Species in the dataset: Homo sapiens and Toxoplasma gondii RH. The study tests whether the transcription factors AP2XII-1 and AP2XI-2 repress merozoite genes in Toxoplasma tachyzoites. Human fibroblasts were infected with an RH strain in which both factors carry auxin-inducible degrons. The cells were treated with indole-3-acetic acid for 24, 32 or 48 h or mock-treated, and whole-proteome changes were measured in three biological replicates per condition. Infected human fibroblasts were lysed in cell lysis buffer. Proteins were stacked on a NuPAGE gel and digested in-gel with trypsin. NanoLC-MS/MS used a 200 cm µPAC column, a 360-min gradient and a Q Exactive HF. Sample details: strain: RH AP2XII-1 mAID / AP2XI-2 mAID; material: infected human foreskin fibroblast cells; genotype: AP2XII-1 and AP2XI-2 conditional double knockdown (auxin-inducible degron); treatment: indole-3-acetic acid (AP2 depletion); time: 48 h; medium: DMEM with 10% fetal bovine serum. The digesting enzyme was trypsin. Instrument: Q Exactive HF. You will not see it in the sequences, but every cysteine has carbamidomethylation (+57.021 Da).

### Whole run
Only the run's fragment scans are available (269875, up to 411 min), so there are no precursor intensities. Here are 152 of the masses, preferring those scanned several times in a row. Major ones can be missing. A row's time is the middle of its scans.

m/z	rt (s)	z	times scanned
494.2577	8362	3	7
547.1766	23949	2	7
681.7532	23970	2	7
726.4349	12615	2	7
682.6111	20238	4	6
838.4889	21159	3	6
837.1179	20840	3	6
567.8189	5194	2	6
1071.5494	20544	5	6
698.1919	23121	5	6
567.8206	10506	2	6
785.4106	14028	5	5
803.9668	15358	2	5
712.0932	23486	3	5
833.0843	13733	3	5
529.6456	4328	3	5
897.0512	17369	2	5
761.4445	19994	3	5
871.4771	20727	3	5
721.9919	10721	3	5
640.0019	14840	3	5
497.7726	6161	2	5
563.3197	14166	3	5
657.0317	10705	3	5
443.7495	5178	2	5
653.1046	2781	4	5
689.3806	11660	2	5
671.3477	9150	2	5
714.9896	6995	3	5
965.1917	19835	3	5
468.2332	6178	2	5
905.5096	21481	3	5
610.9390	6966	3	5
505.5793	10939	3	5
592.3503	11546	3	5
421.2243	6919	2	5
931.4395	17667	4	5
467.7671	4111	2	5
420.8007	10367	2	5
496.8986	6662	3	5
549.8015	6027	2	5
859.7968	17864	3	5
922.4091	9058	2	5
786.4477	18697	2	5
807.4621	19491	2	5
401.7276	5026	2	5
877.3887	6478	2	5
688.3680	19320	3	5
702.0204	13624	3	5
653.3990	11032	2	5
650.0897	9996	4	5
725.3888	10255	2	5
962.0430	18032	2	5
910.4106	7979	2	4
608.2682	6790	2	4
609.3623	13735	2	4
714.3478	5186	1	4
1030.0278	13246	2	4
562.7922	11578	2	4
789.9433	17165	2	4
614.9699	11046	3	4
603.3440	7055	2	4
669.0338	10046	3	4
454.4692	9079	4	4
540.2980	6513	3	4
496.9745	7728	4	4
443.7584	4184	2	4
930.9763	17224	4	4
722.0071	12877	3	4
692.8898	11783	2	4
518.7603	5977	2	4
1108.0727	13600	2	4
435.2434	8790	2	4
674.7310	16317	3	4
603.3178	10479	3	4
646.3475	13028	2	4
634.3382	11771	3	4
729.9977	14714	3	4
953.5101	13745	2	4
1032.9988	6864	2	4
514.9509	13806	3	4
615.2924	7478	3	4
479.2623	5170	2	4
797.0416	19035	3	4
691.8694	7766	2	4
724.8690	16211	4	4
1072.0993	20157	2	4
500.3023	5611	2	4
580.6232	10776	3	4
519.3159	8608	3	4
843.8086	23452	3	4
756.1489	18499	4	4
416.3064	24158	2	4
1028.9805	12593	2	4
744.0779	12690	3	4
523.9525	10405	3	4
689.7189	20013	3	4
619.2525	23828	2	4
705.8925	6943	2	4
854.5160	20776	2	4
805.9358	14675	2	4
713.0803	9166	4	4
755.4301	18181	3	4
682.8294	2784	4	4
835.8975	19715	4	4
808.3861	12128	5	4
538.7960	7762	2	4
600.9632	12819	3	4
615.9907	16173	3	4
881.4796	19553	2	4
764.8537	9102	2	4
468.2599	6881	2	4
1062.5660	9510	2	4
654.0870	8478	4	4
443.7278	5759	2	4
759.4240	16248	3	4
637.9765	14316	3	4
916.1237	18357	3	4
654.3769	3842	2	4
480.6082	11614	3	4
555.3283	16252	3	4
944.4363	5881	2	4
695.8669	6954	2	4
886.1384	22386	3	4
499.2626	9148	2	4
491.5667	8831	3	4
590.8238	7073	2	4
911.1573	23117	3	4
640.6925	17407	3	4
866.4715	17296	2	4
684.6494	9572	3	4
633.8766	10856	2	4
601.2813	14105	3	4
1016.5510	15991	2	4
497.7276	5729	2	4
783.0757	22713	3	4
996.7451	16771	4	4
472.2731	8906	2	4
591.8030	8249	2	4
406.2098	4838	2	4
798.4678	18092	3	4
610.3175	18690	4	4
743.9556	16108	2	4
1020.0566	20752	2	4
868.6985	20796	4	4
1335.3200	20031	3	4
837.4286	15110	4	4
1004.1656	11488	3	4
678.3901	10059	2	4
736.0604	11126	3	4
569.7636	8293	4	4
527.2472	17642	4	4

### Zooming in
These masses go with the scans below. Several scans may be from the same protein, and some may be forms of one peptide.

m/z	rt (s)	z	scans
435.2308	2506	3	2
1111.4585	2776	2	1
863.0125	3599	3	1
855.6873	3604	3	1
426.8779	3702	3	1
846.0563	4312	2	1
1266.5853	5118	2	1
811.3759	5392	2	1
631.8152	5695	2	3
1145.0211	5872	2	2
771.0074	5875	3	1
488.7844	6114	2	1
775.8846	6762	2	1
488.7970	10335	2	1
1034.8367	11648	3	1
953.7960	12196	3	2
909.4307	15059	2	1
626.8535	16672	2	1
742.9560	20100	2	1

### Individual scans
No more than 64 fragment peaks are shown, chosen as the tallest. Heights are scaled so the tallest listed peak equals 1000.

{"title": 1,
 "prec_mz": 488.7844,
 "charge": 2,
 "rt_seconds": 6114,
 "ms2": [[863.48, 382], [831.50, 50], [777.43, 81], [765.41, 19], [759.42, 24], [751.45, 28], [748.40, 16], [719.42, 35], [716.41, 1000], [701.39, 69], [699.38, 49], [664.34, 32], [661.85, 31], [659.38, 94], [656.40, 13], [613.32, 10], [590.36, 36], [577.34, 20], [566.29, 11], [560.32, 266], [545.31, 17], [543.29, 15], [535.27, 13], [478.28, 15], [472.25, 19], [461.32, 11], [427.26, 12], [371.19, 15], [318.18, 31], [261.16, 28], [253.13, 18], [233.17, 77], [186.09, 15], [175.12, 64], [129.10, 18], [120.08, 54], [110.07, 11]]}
Ion assignments: {"175.12": "y_1", "560.32": "y_5", "659.38": "y_6", "716.41": "y_7", "863.48": "y_8", "261.16": "b_2", "318.18": "b_3", "543.29": "y_5-NH3", "699.38": "y_7-NH3", "233.17": "a_2", "186.09": "internal AN", "120.08": "imm(F)"}
Putative peptide: LFGVANLSR
Probability correct: 99%
Protein: Putative integral membrane protein (BN1205_094970, B9PJV3, Toxoplasma gondii)

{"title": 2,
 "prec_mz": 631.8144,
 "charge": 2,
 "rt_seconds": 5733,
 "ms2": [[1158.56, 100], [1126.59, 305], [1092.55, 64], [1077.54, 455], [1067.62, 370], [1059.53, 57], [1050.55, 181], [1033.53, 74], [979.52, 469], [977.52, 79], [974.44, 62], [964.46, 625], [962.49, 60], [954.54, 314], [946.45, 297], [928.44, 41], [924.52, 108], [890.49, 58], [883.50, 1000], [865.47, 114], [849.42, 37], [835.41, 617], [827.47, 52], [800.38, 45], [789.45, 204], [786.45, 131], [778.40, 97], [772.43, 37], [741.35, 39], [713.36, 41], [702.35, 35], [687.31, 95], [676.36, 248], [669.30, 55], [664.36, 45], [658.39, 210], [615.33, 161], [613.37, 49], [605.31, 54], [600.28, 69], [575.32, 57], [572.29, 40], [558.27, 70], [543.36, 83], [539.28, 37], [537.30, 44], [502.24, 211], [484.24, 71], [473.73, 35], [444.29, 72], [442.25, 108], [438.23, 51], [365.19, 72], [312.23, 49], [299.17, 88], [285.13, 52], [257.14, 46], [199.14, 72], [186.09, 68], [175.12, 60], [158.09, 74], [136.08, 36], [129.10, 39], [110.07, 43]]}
Ion assignments: {"365.19": "y_3", "502.24": "y_4", "615.33": "y_5", "835.41": "y_7", "964.46": "y_8", "1077.54": "y_9", "539.28": "y_9++", "186.09": "b_2", "299.17": "b_3", "129.10": "y_1-H2O", "484.24": "y_4-H2O", "946.45": "y_8-H2O", "473.73": "y_8-H2O++", "1059.53": "y_9-H2O", "158.09": "a_2", "110.07": "imm(H)", "136.08": "imm(Y)"}
Putative peptide: NALEGYLHSMK
Probability correct: 99%
Protein: Chaperonin protein BiP (BN1205_095730, A0A0F7V8D8, Toxoplasma gondii)

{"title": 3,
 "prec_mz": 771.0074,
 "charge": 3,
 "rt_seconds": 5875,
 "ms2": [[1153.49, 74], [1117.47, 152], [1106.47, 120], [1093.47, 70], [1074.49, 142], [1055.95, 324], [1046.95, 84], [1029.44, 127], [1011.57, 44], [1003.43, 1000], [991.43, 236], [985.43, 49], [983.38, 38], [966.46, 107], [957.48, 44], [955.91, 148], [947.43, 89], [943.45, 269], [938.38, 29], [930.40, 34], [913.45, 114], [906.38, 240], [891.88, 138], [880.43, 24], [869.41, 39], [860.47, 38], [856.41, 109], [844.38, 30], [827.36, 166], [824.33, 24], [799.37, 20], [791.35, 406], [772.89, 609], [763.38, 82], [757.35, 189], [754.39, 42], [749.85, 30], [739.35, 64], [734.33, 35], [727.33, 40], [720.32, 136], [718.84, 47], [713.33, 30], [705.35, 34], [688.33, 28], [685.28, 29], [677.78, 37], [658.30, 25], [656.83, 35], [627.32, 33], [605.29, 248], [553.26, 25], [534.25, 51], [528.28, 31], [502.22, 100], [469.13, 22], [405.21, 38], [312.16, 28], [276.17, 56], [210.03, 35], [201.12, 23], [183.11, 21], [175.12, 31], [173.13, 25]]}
Ion assignments: none
Putative peptide: not identified

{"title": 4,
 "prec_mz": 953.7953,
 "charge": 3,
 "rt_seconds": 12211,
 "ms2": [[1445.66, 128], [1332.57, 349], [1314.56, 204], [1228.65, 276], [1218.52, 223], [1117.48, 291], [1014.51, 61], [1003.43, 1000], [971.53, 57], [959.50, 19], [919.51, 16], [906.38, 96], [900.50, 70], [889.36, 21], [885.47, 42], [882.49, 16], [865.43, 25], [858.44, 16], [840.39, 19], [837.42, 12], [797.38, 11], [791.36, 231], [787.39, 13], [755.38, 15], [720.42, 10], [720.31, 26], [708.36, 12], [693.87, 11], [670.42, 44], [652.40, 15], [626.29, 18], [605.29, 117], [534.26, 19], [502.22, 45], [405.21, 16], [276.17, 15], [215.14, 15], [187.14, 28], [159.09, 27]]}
Ion assignments: {"276.17": "y_2", "405.21": "y_3", "534.26": "y_4", "605.29": "y_5", "720.31": "y_6", "791.36": "y_7", "906.38": "y_8", "1003.43": "y_9", "502.22": "y_9++", "1117.48": "y_10", "1218.52": "y_11", "1332.57": "y_12", "1445.66": "y_13", "215.14": "b_2", "670.42": "b_6", "900.50": "b_8", "971.53": "b_9", "1228.65": "b_11", "889.36": "y_8-NH3", "1314.56": "y_12-H2O", "652.40": "b_6-H2O", "882.49": "b_8-H2O", "187.14": "a_2", "159.09": "imm(W)"}
Putative peptide: TILDKVTEAQEWLNTNPDADAEETR
Probability correct: 99%
Protein: Chaperonin protein BiP (BN1205_095730, A0A0F7V8D8, Toxoplasma gondii)

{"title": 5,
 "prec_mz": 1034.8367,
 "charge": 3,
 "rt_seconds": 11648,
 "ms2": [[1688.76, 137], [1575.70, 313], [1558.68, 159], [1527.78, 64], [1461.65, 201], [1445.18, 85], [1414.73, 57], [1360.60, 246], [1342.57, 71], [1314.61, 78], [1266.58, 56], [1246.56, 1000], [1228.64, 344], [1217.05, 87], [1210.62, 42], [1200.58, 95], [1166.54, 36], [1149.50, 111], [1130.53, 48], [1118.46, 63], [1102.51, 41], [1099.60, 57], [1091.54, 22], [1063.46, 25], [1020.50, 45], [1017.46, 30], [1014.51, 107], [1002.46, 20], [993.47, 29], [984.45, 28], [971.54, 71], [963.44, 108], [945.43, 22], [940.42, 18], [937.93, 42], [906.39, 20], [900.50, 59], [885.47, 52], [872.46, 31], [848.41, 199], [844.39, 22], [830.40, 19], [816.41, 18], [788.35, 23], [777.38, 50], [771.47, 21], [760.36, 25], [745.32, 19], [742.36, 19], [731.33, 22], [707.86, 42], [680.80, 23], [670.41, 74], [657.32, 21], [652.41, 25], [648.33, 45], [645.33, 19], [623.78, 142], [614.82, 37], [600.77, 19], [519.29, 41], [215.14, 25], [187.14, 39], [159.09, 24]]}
Against scan 4, this peptide measures about 243.12 Da heavier. Shared peaks include that scan's b_2, b_6, b_8, b_9 and b_11. Shifted by that mass: scan 4's y_2 to 519.29 (y_4 here), y_3 to 648.33 (y_5 here), y_4 to 777.38 (y_6 here), y_5 to 848.41 (y_7 here), y_6 to 963.44 (y_8 here).
Ion assignments: {"519.29": "y_4", "648.33": "y_5", "777.38": "y_6", "848.41": "y_7", "963.44": "y_8", "1149.50": "y_10", "1246.56": "y_11", "623.78": "y_11++", "1360.60": "y_12", "680.80": "y_12++", "1461.65": "y_13", "731.33": "y_13++", "1575.70": "y_14", "788.35": "y_14++", "1688.76": "y_15", "937.93": "y_16++", "1002.46": "y_17++", "1217.05": "y_21++", "1266.58": "y_22++", "215.14": "b_2", "670.41": "b_6", "771.47": "b_7", "900.50": "b_8", "971.54": "b_9", "1099.60": "b_10", "1228.64": "b_11", "614.82": "b_11++", "1414.73": "b_12", "707.86": "b_12++", "830.40": "y_7-H2O", "945.43": "y_8-H2O", "1017.46": "y_9-NH3", "1558.68": "y_14-NH3", "652.41": "b_6-H2O", "187.14": "a_2", "159.09": "imm(W)"}
Putative peptide: TILDKVTEAQEWLNTNPDADAEETRDK
Probability correct: 99%
Protein: Chaperonin protein BiP (BN1205_095730, A0A0F7V8D8, Toxoplasma gondii)

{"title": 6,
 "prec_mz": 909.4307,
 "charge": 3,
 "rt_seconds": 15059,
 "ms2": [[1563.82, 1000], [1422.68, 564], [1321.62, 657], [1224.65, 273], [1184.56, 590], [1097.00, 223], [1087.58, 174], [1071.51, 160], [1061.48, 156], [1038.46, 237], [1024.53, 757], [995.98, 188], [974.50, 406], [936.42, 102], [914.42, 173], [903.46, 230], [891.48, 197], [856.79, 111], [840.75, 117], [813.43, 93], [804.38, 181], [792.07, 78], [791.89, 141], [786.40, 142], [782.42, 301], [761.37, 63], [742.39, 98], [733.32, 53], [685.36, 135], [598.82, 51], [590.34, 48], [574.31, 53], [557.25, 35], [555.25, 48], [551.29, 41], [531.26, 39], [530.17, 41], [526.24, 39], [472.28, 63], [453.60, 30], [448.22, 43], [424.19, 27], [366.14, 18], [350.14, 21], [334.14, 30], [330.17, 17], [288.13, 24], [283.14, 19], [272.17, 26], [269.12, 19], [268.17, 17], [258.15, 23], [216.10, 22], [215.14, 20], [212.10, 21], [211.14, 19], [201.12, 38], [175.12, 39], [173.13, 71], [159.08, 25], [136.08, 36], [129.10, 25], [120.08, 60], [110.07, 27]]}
Ion assignments: none
Putative peptide: none found

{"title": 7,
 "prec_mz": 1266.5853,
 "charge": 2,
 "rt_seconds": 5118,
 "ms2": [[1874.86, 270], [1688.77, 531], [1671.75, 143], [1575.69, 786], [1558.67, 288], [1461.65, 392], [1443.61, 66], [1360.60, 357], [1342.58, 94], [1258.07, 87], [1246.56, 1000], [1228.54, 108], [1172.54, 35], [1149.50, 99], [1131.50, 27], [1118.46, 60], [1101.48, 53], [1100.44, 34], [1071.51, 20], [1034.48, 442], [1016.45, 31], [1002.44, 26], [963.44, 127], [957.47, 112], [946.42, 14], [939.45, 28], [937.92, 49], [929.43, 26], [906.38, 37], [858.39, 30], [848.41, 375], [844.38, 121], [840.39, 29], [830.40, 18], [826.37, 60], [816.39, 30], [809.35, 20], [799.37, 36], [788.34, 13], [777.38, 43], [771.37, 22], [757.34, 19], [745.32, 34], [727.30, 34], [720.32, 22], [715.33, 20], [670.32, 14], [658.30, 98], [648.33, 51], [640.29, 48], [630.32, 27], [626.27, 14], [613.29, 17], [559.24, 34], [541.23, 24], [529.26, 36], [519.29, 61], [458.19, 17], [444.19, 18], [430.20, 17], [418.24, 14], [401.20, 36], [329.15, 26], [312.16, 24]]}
Against scan 5, this peptide measures about 570.33 Da lighter. Recurring here: scan 5's y_11, y_12, y_13, y_14, y_14++, y_15, y_16++ and y_17++. Shifted by that mass: scan 5's b_9 to 401.20 (b_4 here), b_10 to 529.26 (b_5 here), b_11 to 658.30 (b_6 here), b_12 to 844.38 (b_7 here).
Ion assignments: {"418.24": "y_3", "519.29": "y_4", "648.33": "y_5", "777.38": "y_6", "848.41": "y_7", "963.44": "y_8", "1034.48": "y_9", "1149.50": "y_10", "1246.56": "y_11", "1360.60": "y_12", "1461.65": "y_13", "1575.69": "y_14", "788.34": "y_14++", "1688.77": "y_15", "1874.86": "y_16", "937.92": "y_16++", "1002.44": "y_17++", "401.20": "b_4", "529.26": "b_5", "658.30": "b_6", "844.38": "b_7", "957.47": "b_8", "1071.51": "b_9", "630.32": "y_5-H2O", "830.40": "y_7-H2O", "946.42": "y_8-NH3", "1016.45": "y_9-H2O", "1131.50": "y_10-H2O", "1228.54": "y_11-H2O", "1342.58": "y_12-H2O", "1558.67": "y_14-NH3", "1671.75": "y_15-NH3", "312.16": "b_3-H2O", "640.29": "b_6-H2O", "826.37": "b_7-H2O", "939.45": "b_8-H2O", "816.39": "a_7", "1258.07": "precursor-NH3++", "329.15": "internal EAQ", "430.20": "internal TEAQ", "444.19": "internal QEW", "458.19": "internal EAQE"}
Putative peptide: VTEAQEWLNTNPDADAEETRDK
Probability correct: 99%
Protein: Chaperonin protein BiP (BN1205_095730, A0A0F7V8D8, Toxoplasma gondii)

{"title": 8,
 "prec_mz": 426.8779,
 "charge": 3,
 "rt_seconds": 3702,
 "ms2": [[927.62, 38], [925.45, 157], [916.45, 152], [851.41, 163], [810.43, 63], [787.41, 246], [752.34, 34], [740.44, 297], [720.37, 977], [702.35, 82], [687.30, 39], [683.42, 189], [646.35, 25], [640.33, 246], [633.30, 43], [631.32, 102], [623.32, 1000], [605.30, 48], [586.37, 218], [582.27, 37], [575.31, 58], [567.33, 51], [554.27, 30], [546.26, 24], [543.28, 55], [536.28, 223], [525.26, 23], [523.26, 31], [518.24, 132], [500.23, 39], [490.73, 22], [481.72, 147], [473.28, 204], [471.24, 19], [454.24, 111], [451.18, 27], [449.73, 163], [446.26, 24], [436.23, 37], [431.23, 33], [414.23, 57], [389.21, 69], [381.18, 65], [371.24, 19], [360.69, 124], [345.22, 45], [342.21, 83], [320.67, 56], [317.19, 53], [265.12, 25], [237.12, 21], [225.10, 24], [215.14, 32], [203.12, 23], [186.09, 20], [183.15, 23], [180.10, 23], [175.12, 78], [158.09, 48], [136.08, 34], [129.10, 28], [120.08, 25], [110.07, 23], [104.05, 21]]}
Compared with scan 2, this peptide measures about 16.00 Da heavier. Shared peaks include scan 2's b_2. Shifted by that mass: that scan's y_3 to 381.18, y_4 to 518.24, y_5 to 631.32, y_7 to 851.41.
Ion assignments: {"381.18": "y_3", "518.24": "y_4", "631.32": "y_5", "851.41": "y_7", "490.73": "y_8++", "186.09": "b_2", "449.73": "b_8++", "129.10": "y_1-H2O", "454.24": "y_4-CH4SO", "500.23": "y_4-H2O", "567.33": "y_5-CH4SO", "787.41": "y_7-CH4SO", "916.45": "y_8-CH4SO", "481.72": "y_8-H2O++", "158.09": "a_2", "104.05": "imm(M)", "110.07": "imm(H)", "136.08": "imm(Y)"}
Putative peptide: NALEGYLHSM[Oxidation]K
Probability correct: 90%
Protein: Chaperonin protein BiP (BN1205_095730, A0A0F7V8D8, Toxoplasma gondii)

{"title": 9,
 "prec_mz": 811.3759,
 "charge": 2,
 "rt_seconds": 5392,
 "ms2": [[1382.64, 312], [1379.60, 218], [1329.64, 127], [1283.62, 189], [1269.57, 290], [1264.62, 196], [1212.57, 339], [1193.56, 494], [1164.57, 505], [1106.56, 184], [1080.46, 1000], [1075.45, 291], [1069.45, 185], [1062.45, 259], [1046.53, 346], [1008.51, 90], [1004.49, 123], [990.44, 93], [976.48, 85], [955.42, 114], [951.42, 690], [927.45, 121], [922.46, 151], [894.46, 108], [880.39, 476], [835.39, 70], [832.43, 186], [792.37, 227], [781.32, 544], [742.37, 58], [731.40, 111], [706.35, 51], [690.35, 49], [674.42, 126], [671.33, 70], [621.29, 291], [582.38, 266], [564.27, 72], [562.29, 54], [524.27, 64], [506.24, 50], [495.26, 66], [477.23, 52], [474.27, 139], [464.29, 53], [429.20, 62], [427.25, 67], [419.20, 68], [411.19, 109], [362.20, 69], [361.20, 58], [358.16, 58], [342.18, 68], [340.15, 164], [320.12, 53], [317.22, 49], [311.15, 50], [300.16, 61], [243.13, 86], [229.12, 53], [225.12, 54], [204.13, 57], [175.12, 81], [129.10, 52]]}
Ion assignments: {"204.13": "y_2", "362.20": "y_4", "477.23": "y_5", "564.27": "y_6", "621.29": "y_7", "781.32": "y_8", "880.39": "y_9", "951.42": "y_10", "1080.46": "y_11", "1193.56": "y_12", "1379.60": "y_14", "243.13": "b_2", "358.16": "b_3", "429.20": "b_4", "671.33": "b_6", "742.37": "b_7", "129.10": "y_1-H2O", "1062.45": "y_11-H2O", "225.12": "b_2-H2O", "340.15": "b_3-H2O", "411.19": "b_4-H2O", "524.27": "b_5-H2O", "229.12": "internal LD", "300.16": "internal LDA"}
Putative peptide: ELDALEAVCGSDASGK
Probability correct: 99%
Protein: Putative integral membrane protein (BN1205_094970, B9PJV3, Toxoplasma gondii)

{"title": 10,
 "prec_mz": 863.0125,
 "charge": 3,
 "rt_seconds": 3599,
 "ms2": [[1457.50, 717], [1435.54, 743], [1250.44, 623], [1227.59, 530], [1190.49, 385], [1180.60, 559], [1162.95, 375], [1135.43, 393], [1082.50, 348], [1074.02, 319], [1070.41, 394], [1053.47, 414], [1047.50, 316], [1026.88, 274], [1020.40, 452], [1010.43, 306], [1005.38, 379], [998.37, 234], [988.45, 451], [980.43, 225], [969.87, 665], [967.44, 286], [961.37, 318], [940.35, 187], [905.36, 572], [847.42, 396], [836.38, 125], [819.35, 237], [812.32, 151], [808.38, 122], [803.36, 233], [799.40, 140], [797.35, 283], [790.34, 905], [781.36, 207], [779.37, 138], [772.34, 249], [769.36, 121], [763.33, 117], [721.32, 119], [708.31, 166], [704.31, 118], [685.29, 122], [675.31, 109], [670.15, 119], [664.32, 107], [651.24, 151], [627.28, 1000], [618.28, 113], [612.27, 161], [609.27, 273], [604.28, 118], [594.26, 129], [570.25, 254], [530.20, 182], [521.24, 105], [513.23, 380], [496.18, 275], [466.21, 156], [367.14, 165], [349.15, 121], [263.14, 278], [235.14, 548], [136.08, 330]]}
Ion assignments: {"513.23": "y_4", "570.25": "y_5", "627.28": "y_6", "790.34": "y_7", "905.36": "y_8", "1020.40": "y_9", "1135.43": "y_10", "1457.50": "y_14", "969.87": "y_21++", "998.37": "y_22++", "1026.88": "y_23++", "1070.41": "y_24++", "1162.95": "y_26++", "263.14": "b_2", "988.45": "b_12", "609.27": "y_6-H2O", "772.34": "y_7-H2O", "235.14": "a_2", "349.15": "internal YGQ", "367.14": "internal GGHD", "136.08": "imm(Y)"}
Putative peptide: VYGQSGGPGAGGAAGGADDDDYGGHDEL with a sodium ion in place of a proton (+21.982 Da); the site is not settled
Probability correct: 90%
Protein: Chaperonin protein BiP (BN1205_095730, A0A0F7V8D8, Toxoplasma gondii)

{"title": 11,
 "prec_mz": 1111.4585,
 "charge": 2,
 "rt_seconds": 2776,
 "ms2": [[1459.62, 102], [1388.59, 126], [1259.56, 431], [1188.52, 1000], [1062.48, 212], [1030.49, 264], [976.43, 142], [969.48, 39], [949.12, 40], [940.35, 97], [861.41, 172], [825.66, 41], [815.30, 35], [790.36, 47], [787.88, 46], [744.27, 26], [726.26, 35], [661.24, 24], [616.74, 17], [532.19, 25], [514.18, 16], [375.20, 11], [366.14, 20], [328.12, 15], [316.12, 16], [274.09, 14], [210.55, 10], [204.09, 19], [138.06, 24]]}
Ion assignments: {"375.20": "y_3", "790.36": "y_7", "861.41": "y_8", "976.43": "y_9", "1188.52": "y_11", "1259.56": "y_12", "1388.59": "y_13", "1459.62": "y_14", "316.12": "b_3", "532.19": "b_5", "661.24": "b_6", "514.18": "b_5-H2O", "744.27": "b_7-H2O", "815.30": "b_8-H2O", "328.12": "internal PDD"}
Putative peptide: DAEDTETAEAPDDAGETQAER isolated at M+1
Probability correct: 99%
Protein: HEAT repeat-containing protein (TGRH88_032850, A0A7J6K6T1, Toxoplasma gondii)

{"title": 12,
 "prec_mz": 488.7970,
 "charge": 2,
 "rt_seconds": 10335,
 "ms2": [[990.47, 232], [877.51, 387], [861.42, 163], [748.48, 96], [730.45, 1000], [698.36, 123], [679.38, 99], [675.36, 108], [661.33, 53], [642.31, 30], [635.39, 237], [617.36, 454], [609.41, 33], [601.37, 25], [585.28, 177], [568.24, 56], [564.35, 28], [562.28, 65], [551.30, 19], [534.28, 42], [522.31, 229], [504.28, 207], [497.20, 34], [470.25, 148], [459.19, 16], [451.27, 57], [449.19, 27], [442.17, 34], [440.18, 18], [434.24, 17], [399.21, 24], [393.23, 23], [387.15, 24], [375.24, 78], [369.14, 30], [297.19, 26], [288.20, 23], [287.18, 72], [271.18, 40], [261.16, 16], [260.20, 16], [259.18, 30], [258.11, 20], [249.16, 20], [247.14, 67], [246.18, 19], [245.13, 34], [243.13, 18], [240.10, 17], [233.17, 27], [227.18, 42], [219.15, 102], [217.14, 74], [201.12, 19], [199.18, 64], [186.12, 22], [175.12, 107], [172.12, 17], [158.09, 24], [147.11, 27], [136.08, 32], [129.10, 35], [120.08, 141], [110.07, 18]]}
Ion assignments: {"175.12": "y_1", "288.20": "y_2", "375.24": "y_3", "504.28": "y_4", "617.36": "y_5", "730.45": "y_6", "877.51": "y_7", "247.14": "b_2", "158.09": "y_1-NH3", "271.18": "y_2-NH3", "219.15": "a_2", "201.12": "internal SL", "233.17": "internal FL-CO", "243.13": "internal LE", "261.16": "internal FL", "120.08": "imm(F)"}
Putative peptide: VFLLESLR
Probability correct: 99%
Protein: HEAT repeat-containing protein (TGRH88_032850, A0A7J6K6T1, Toxoplasma gondii)
Probable second peptide in the scan: LIMLEYLDASHR, 3+, precursor 487.59. Ions: b_2 227.18, y_3 399.21, y_4 470.25, y_5 585.28, y_6 698.36, y_7 861.42, y_8 990.47

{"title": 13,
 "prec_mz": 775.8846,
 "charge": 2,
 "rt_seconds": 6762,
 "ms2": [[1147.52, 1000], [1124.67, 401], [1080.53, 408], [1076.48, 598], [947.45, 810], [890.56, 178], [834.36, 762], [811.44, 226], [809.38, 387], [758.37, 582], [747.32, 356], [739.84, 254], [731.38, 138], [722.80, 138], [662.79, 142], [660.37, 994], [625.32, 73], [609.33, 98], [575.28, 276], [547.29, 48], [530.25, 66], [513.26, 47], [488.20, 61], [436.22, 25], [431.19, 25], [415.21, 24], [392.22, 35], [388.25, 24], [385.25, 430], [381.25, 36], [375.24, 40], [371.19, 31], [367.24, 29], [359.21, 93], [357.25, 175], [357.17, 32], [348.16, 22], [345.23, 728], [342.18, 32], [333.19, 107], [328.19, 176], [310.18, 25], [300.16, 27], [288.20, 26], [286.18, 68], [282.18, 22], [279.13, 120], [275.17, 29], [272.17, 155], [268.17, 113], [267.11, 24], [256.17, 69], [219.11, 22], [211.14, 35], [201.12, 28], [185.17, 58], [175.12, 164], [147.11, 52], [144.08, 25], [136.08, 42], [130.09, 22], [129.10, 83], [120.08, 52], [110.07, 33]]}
Ion assignments: {"175.12": "y_1", "359.21": "y_3", "575.28": "y_5", "747.32": "y_7", "834.36": "y_8", "947.45": "y_9", "1076.48": "y_10", "1147.52": "y_11", "256.17": "b_3", "342.18": "y_3-NH3", "120.08": "imm(F)"}
Putative peptide: AALFAEISGDSEPSR isolated at M+1
Probability correct: 99%
Protein: HEAT repeat-containing protein (TGRH88_032850, A0A7J6K6T1, Toxoplasma gondii)

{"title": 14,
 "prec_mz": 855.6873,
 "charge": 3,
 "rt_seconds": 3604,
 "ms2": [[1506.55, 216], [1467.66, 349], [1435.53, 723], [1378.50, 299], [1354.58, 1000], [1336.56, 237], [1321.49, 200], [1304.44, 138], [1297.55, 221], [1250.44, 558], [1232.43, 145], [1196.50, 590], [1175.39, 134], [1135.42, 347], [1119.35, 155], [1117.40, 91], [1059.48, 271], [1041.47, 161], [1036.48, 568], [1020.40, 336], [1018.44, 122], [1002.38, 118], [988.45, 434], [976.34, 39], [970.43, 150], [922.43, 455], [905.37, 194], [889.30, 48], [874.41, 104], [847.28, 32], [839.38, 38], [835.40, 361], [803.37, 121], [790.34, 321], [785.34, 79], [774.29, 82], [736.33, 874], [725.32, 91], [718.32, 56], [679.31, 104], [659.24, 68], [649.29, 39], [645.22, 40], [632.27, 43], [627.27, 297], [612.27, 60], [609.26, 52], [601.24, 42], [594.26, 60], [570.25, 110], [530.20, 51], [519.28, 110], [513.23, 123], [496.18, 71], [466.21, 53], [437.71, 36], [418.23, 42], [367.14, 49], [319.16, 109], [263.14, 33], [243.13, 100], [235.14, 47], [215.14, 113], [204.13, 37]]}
Compared with scan 10, the neutral mass is about 21.98 Da lighter. The peaks in common include scan 10's b_12, y_4, y_5, y_6, y_7, y_8, y_9 and y_10. Shifted by that mass: that scan's y_14 to 1435.53.
Ion assignments: {"513.23": "y_4", "570.25": "y_5", "627.27": "y_6", "790.34": "y_7", "905.37": "y_8", "1020.40": "y_9", "1135.42": "y_10", "1250.44": "y_11", "1321.49": "y_12", "1378.50": "y_13", "1435.53": "y_14", "1506.55": "y_15", "263.14": "b_2", "649.29": "b_7", "803.37": "b_9", "874.41": "b_10", "988.45": "b_12", "1059.48": "b_13", "243.13": "y_2-H2O", "609.26": "y_6-H2O", "1002.38": "y_9-H2O", "1117.40": "y_10-H2O", "1232.43": "y_11-H2O", "632.27": "b_7-NH3", "970.43": "b_12-H2O", "1041.47": "b_13-H2O", "235.14": "a_2", "367.14": "internal GGHD"}
Putative peptide: VYGQSGGPGAGGAAGGADDDDYGGHDEL
Probability correct: 99%
Protein: Chaperonin protein BiP (BN1205_095730, A0A0F7V8D8, Toxoplasma gondii)
Probable second peptide in the scan: EILGTCNSVGCTVDGK, 2+, precursor 855.39. Ions: y_2 204.13, y_3 319.16, y_4 418.23, y_5 519.28, y_6 679.31, y_7 736.33, y_8 835.40, y_9 922.43, y_10 1036.48, y_11 1196.50, y_12 1297.55, y_13 1354.58, y_14 1467.66

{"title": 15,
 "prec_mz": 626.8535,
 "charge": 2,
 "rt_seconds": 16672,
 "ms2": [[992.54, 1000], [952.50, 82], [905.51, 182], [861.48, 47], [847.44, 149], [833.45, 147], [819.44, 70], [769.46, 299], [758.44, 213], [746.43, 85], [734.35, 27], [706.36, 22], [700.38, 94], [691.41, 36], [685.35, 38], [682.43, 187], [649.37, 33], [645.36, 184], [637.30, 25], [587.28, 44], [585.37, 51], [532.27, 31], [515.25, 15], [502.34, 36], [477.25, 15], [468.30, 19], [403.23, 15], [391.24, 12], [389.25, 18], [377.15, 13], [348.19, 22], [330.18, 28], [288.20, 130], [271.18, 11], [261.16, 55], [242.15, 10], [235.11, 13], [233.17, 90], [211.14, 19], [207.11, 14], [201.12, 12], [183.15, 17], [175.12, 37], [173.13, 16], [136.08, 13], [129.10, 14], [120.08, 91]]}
Ion assignments: {"175.12": "y_1", "288.20": "y_2", "403.23": "y_3", "532.27": "y_4", "645.36": "y_5", "758.44": "y_6", "905.51": "y_7", "992.54": "y_8", "261.16": "b_2", "348.19": "b_3", "271.18": "y_2-NH3", "515.25": "y_4-NH3", "330.18": "b_3-H2O", "477.25": "b_4-H2O", "233.17": "a_2", "173.13": "internal LS-CO", "201.12": "internal LS", "207.11": "internal SF-CO", "235.11": "internal SF", "120.08": "imm(F)"}
Putative peptide: FLSFILEDLR
Probability correct: 99%
Protein: HEAT repeat-containing protein (TGRH88_032850, A0A7J6K6T1, Toxoplasma gondii)
Probable second peptide in the scan: LPIFGGDFPVSPM[Oxidation]LTLR, 3+, precursor 626.01. Ions: b_2 211.14, y_3 389.25, y_4 502.34, y_5 649.37, y_6 746.43, y_7 833.45, b_8 847.44

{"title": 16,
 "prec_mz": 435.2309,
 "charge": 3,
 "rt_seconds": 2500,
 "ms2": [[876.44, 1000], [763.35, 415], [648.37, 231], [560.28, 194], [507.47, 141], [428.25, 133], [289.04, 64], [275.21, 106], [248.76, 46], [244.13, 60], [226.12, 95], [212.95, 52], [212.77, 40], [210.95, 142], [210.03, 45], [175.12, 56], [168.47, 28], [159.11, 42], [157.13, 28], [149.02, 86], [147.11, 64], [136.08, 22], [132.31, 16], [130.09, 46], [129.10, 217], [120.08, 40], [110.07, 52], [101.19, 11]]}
Ion assignments: {"147.11": "y_1", "275.21": "y_2", "763.35": "y_6", "876.44": "y_7", "560.28": "y_9++", "428.25": "b_4", "129.10": "y_1-H2O", "130.09": "y_1-NH3", "244.13": "y_4-H2O++", "157.13": "a_2"}
Putative peptide: LADKIEEDDKK
Probability correct: 99%
Protein: Chaperonin protein BiP (BN1205_095730, A0A0F7V8D8, Toxoplasma gondii)

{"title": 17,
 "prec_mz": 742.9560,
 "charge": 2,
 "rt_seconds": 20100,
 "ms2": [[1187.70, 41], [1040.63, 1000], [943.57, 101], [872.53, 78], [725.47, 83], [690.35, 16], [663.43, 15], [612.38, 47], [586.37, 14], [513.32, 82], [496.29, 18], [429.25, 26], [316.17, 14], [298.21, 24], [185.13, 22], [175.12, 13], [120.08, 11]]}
Ion assignments: {"175.12": "y_1", "513.32": "y_4", "612.38": "y_5", "725.47": "y_6", "872.53": "y_7", "943.57": "y_8", "1040.63": "y_9", "1187.70": "y_10", "185.13": "b_2", "298.21": "b_3", "496.29": "y_4-NH3", "316.17": "internal FPA", "429.25": "internal ALFP", "120.08": "imm(F)"}
Putative peptide: LALFPAFLVPLQR
Probability correct: 99%
Protein: HEAT repeat-containing protein (TGRH88_032850, A0A7J6K6T1, Toxoplasma gondii)

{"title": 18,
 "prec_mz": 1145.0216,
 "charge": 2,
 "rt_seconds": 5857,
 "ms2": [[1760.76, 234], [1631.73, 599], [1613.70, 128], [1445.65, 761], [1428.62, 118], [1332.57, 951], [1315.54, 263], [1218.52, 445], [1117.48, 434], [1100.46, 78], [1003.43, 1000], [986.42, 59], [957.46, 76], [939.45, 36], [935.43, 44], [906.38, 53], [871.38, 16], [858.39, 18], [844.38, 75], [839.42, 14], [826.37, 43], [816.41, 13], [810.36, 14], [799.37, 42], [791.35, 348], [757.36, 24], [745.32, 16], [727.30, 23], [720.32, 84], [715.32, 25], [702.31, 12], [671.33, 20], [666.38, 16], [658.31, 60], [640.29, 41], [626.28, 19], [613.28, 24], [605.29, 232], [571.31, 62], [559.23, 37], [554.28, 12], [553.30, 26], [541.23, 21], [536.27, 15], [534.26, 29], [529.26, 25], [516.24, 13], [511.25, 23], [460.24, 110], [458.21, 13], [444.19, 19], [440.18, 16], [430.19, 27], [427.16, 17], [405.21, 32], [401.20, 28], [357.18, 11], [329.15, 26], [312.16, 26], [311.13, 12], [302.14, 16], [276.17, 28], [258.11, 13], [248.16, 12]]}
Compared with scan 7, this peptide measures about 243.13 Da lighter. The peaks in common include scan 7's b_4, b_5, b_6, b_7 and b_8. Moved by the same mass: that scan's y_4 to 276.17 (y_2 here), y_5 to 405.21 (y_3 here), y_6 to 534.26 (y_4 here), y_7 to 605.29 (y_5 here), y_8 to 720.32 (y_6 here).
Ion assignments: {"276.17": "y_2", "405.21": "y_3", "534.26": "y_4", "605.29": "y_5", "720.32": "y_6", "791.35": "y_7", "906.38": "y_8", "1003.43": "y_9", "1117.48": "y_10", "1218.52": "y_11", "1332.57": "y_12", "1445.65": "y_13", "1631.73": "y_14", "1760.76": "y_15", "401.20": "b_4", "529.26": "b_5", "658.31": "b_6", "844.38": "b_7", "957.46": "b_8", "702.31": "y_6-H2O", "1315.54": "y_12-NH3", "1428.62": "y_13-NH3", "312.16": "b_3-H2O", "511.25": "b_5-H2O", "826.37": "b_7-H2O", "939.45": "b_8-H2O", "258.11": "internal QE", "302.14": "internal TEA", "311.13": "internal EAQ-H2O", "329.15": "internal EAQ", "430.19": "internal TEAQ", "444.19": "internal QEW"}
Putative peptide: VTEAQEWLNTNPDADAEETR
Probability correct: 99%
Protein: Chaperonin protein BiP (BN1205_095730, A0A0F7V8D8, Toxoplasma gondii)

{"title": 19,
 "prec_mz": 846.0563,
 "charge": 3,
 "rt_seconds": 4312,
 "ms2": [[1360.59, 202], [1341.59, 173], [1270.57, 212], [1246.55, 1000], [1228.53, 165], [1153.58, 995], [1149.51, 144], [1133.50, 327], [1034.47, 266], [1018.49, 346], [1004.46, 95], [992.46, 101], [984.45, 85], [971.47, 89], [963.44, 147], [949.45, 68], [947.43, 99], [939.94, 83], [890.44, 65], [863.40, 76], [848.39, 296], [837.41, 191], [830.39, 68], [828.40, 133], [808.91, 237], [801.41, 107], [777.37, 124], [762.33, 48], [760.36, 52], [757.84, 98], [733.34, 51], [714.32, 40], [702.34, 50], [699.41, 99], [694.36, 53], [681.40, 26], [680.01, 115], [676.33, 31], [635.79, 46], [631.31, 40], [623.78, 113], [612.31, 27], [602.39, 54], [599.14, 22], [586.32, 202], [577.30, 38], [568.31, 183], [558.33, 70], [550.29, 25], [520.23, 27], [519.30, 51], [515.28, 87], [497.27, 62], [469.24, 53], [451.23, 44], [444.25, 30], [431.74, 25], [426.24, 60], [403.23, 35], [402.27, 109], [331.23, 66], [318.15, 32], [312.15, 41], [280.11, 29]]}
Ion assignments: {"519.30": "y_4", "777.37": "y_6", "963.44": "y_8", "1034.47": "y_9", "1149.51": "y_10", "1246.55": "y_11", "623.78": "y_11++", "1360.59": "y_12", "939.94": "y_16++", "1004.46": "y_17++", "848.39": "b_7", "631.31": "y_5-NH3", "760.36": "y_6-NH3", "830.39": "y_7-H2O", "1228.53": "y_11-H2O", "312.15": "b_3-H2O"}
Putative peptide: VTEAQEW[Trp->Kynurenin]LNTNPDADAEETRDK
Probability correct: 40%
Alternatives: none of these [60%]
Protein: Chaperonin protein BiP (BN1205_095730, A0A0F7V8D8, Toxoplasma gondii), if the peptide is right

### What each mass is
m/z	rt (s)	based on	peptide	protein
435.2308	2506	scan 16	LADKIEEDDKK	Chaperonin protein BiP (A0A0F7V8D8)
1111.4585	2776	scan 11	DAEDTETAEAPDDAGETQAER isolated at M+1	HEAT repeat-containing protein (A0A7J6K6T1)
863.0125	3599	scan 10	VYGQSGGPGAGGAAGGADDDDYGGHDEL plus a sodium ion in place of a proton (+21.982 Da), site not determined	Chaperonin protein BiP (A0A0F7V8D8)
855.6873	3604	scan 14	VYGQSGGPGAGGAAGGADDDDYGGHDEL	Chaperonin protein BiP (A0A0F7V8D8)
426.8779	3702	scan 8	NALEGYLHSM[Oxidation]K	Chaperonin protein BiP (A0A0F7V8D8)
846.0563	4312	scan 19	VTEAQEW[Trp->Kynurenin]LNTNPDADAEETRDK (only a guess)	Chaperonin protein BiP (A0A0F7V8D8), if the peptide is right
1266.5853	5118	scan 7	VTEAQEWLNTNPDADAEETRDK	Chaperonin protein BiP (A0A0F7V8D8)
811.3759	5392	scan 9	ELDALEAVCGSDASGK	Putative integral membrane protein (B9PJV3)
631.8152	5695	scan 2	NALEGYLHSMK	Chaperonin protein BiP (A0A0F7V8D8)
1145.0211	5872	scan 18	VTEAQEWLNTNPDADAEETR	Chaperonin protein BiP (A0A0F7V8D8)
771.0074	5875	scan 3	no label	-
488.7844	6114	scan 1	LFGVANLSR	Putative integral membrane protein (B9PJV3)
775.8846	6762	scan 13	AALFAEISGDSEPSR isolated at M+1	HEAT repeat-containing protein (A0A7J6K6T1)
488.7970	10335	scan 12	VFLLESLR	HEAT repeat-containing protein (A0A7J6K6T1)
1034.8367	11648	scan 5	TILDKVTEAQEWLNTNPDADAEETRDK	Chaperonin protein BiP (A0A0F7V8D8)
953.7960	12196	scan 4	TILDKVTEAQEWLNTNPDADAEETR	Chaperonin protein BiP (A0A0F7V8D8)
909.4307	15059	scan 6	no label	-
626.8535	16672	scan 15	FLSFILEDLR	HEAT repeat-containing protein (A0A7J6K6T1)
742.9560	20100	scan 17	LALFPAFLVPLQR	HEAT repeat-containing protein (A0A7J6K6T1)

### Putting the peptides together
- Scans 1 and 9: 2 peptides of Putative integral membrane protein (BN1205_094970, B9PJV3, Toxoplasma gondii). These scans cover residues 59-74 and 185-193 of its 201 residues.
- Scans 2, 4, 5, 7, 8, 10, 14, 16 and 18: 7 peptides of Chaperonin protein BiP (BN1205_095730, A0A0F7V8D8, Toxoplasma gondii). These scans cover residues 570-580, 589-626 and 641-668 of its 668 residues. Scan 19 may belong here too.
- Scans 11, 12, 13, 15 and 17: 5 peptides of HEAT repeat-containing protein (TGRH88_032850, A0A7J6K6T1, Toxoplasma gondii). These scans cover residues 1322-1336, 1953-1965, 2320-2340, 2482-2489 and 2795-2804 of its 3381 residues.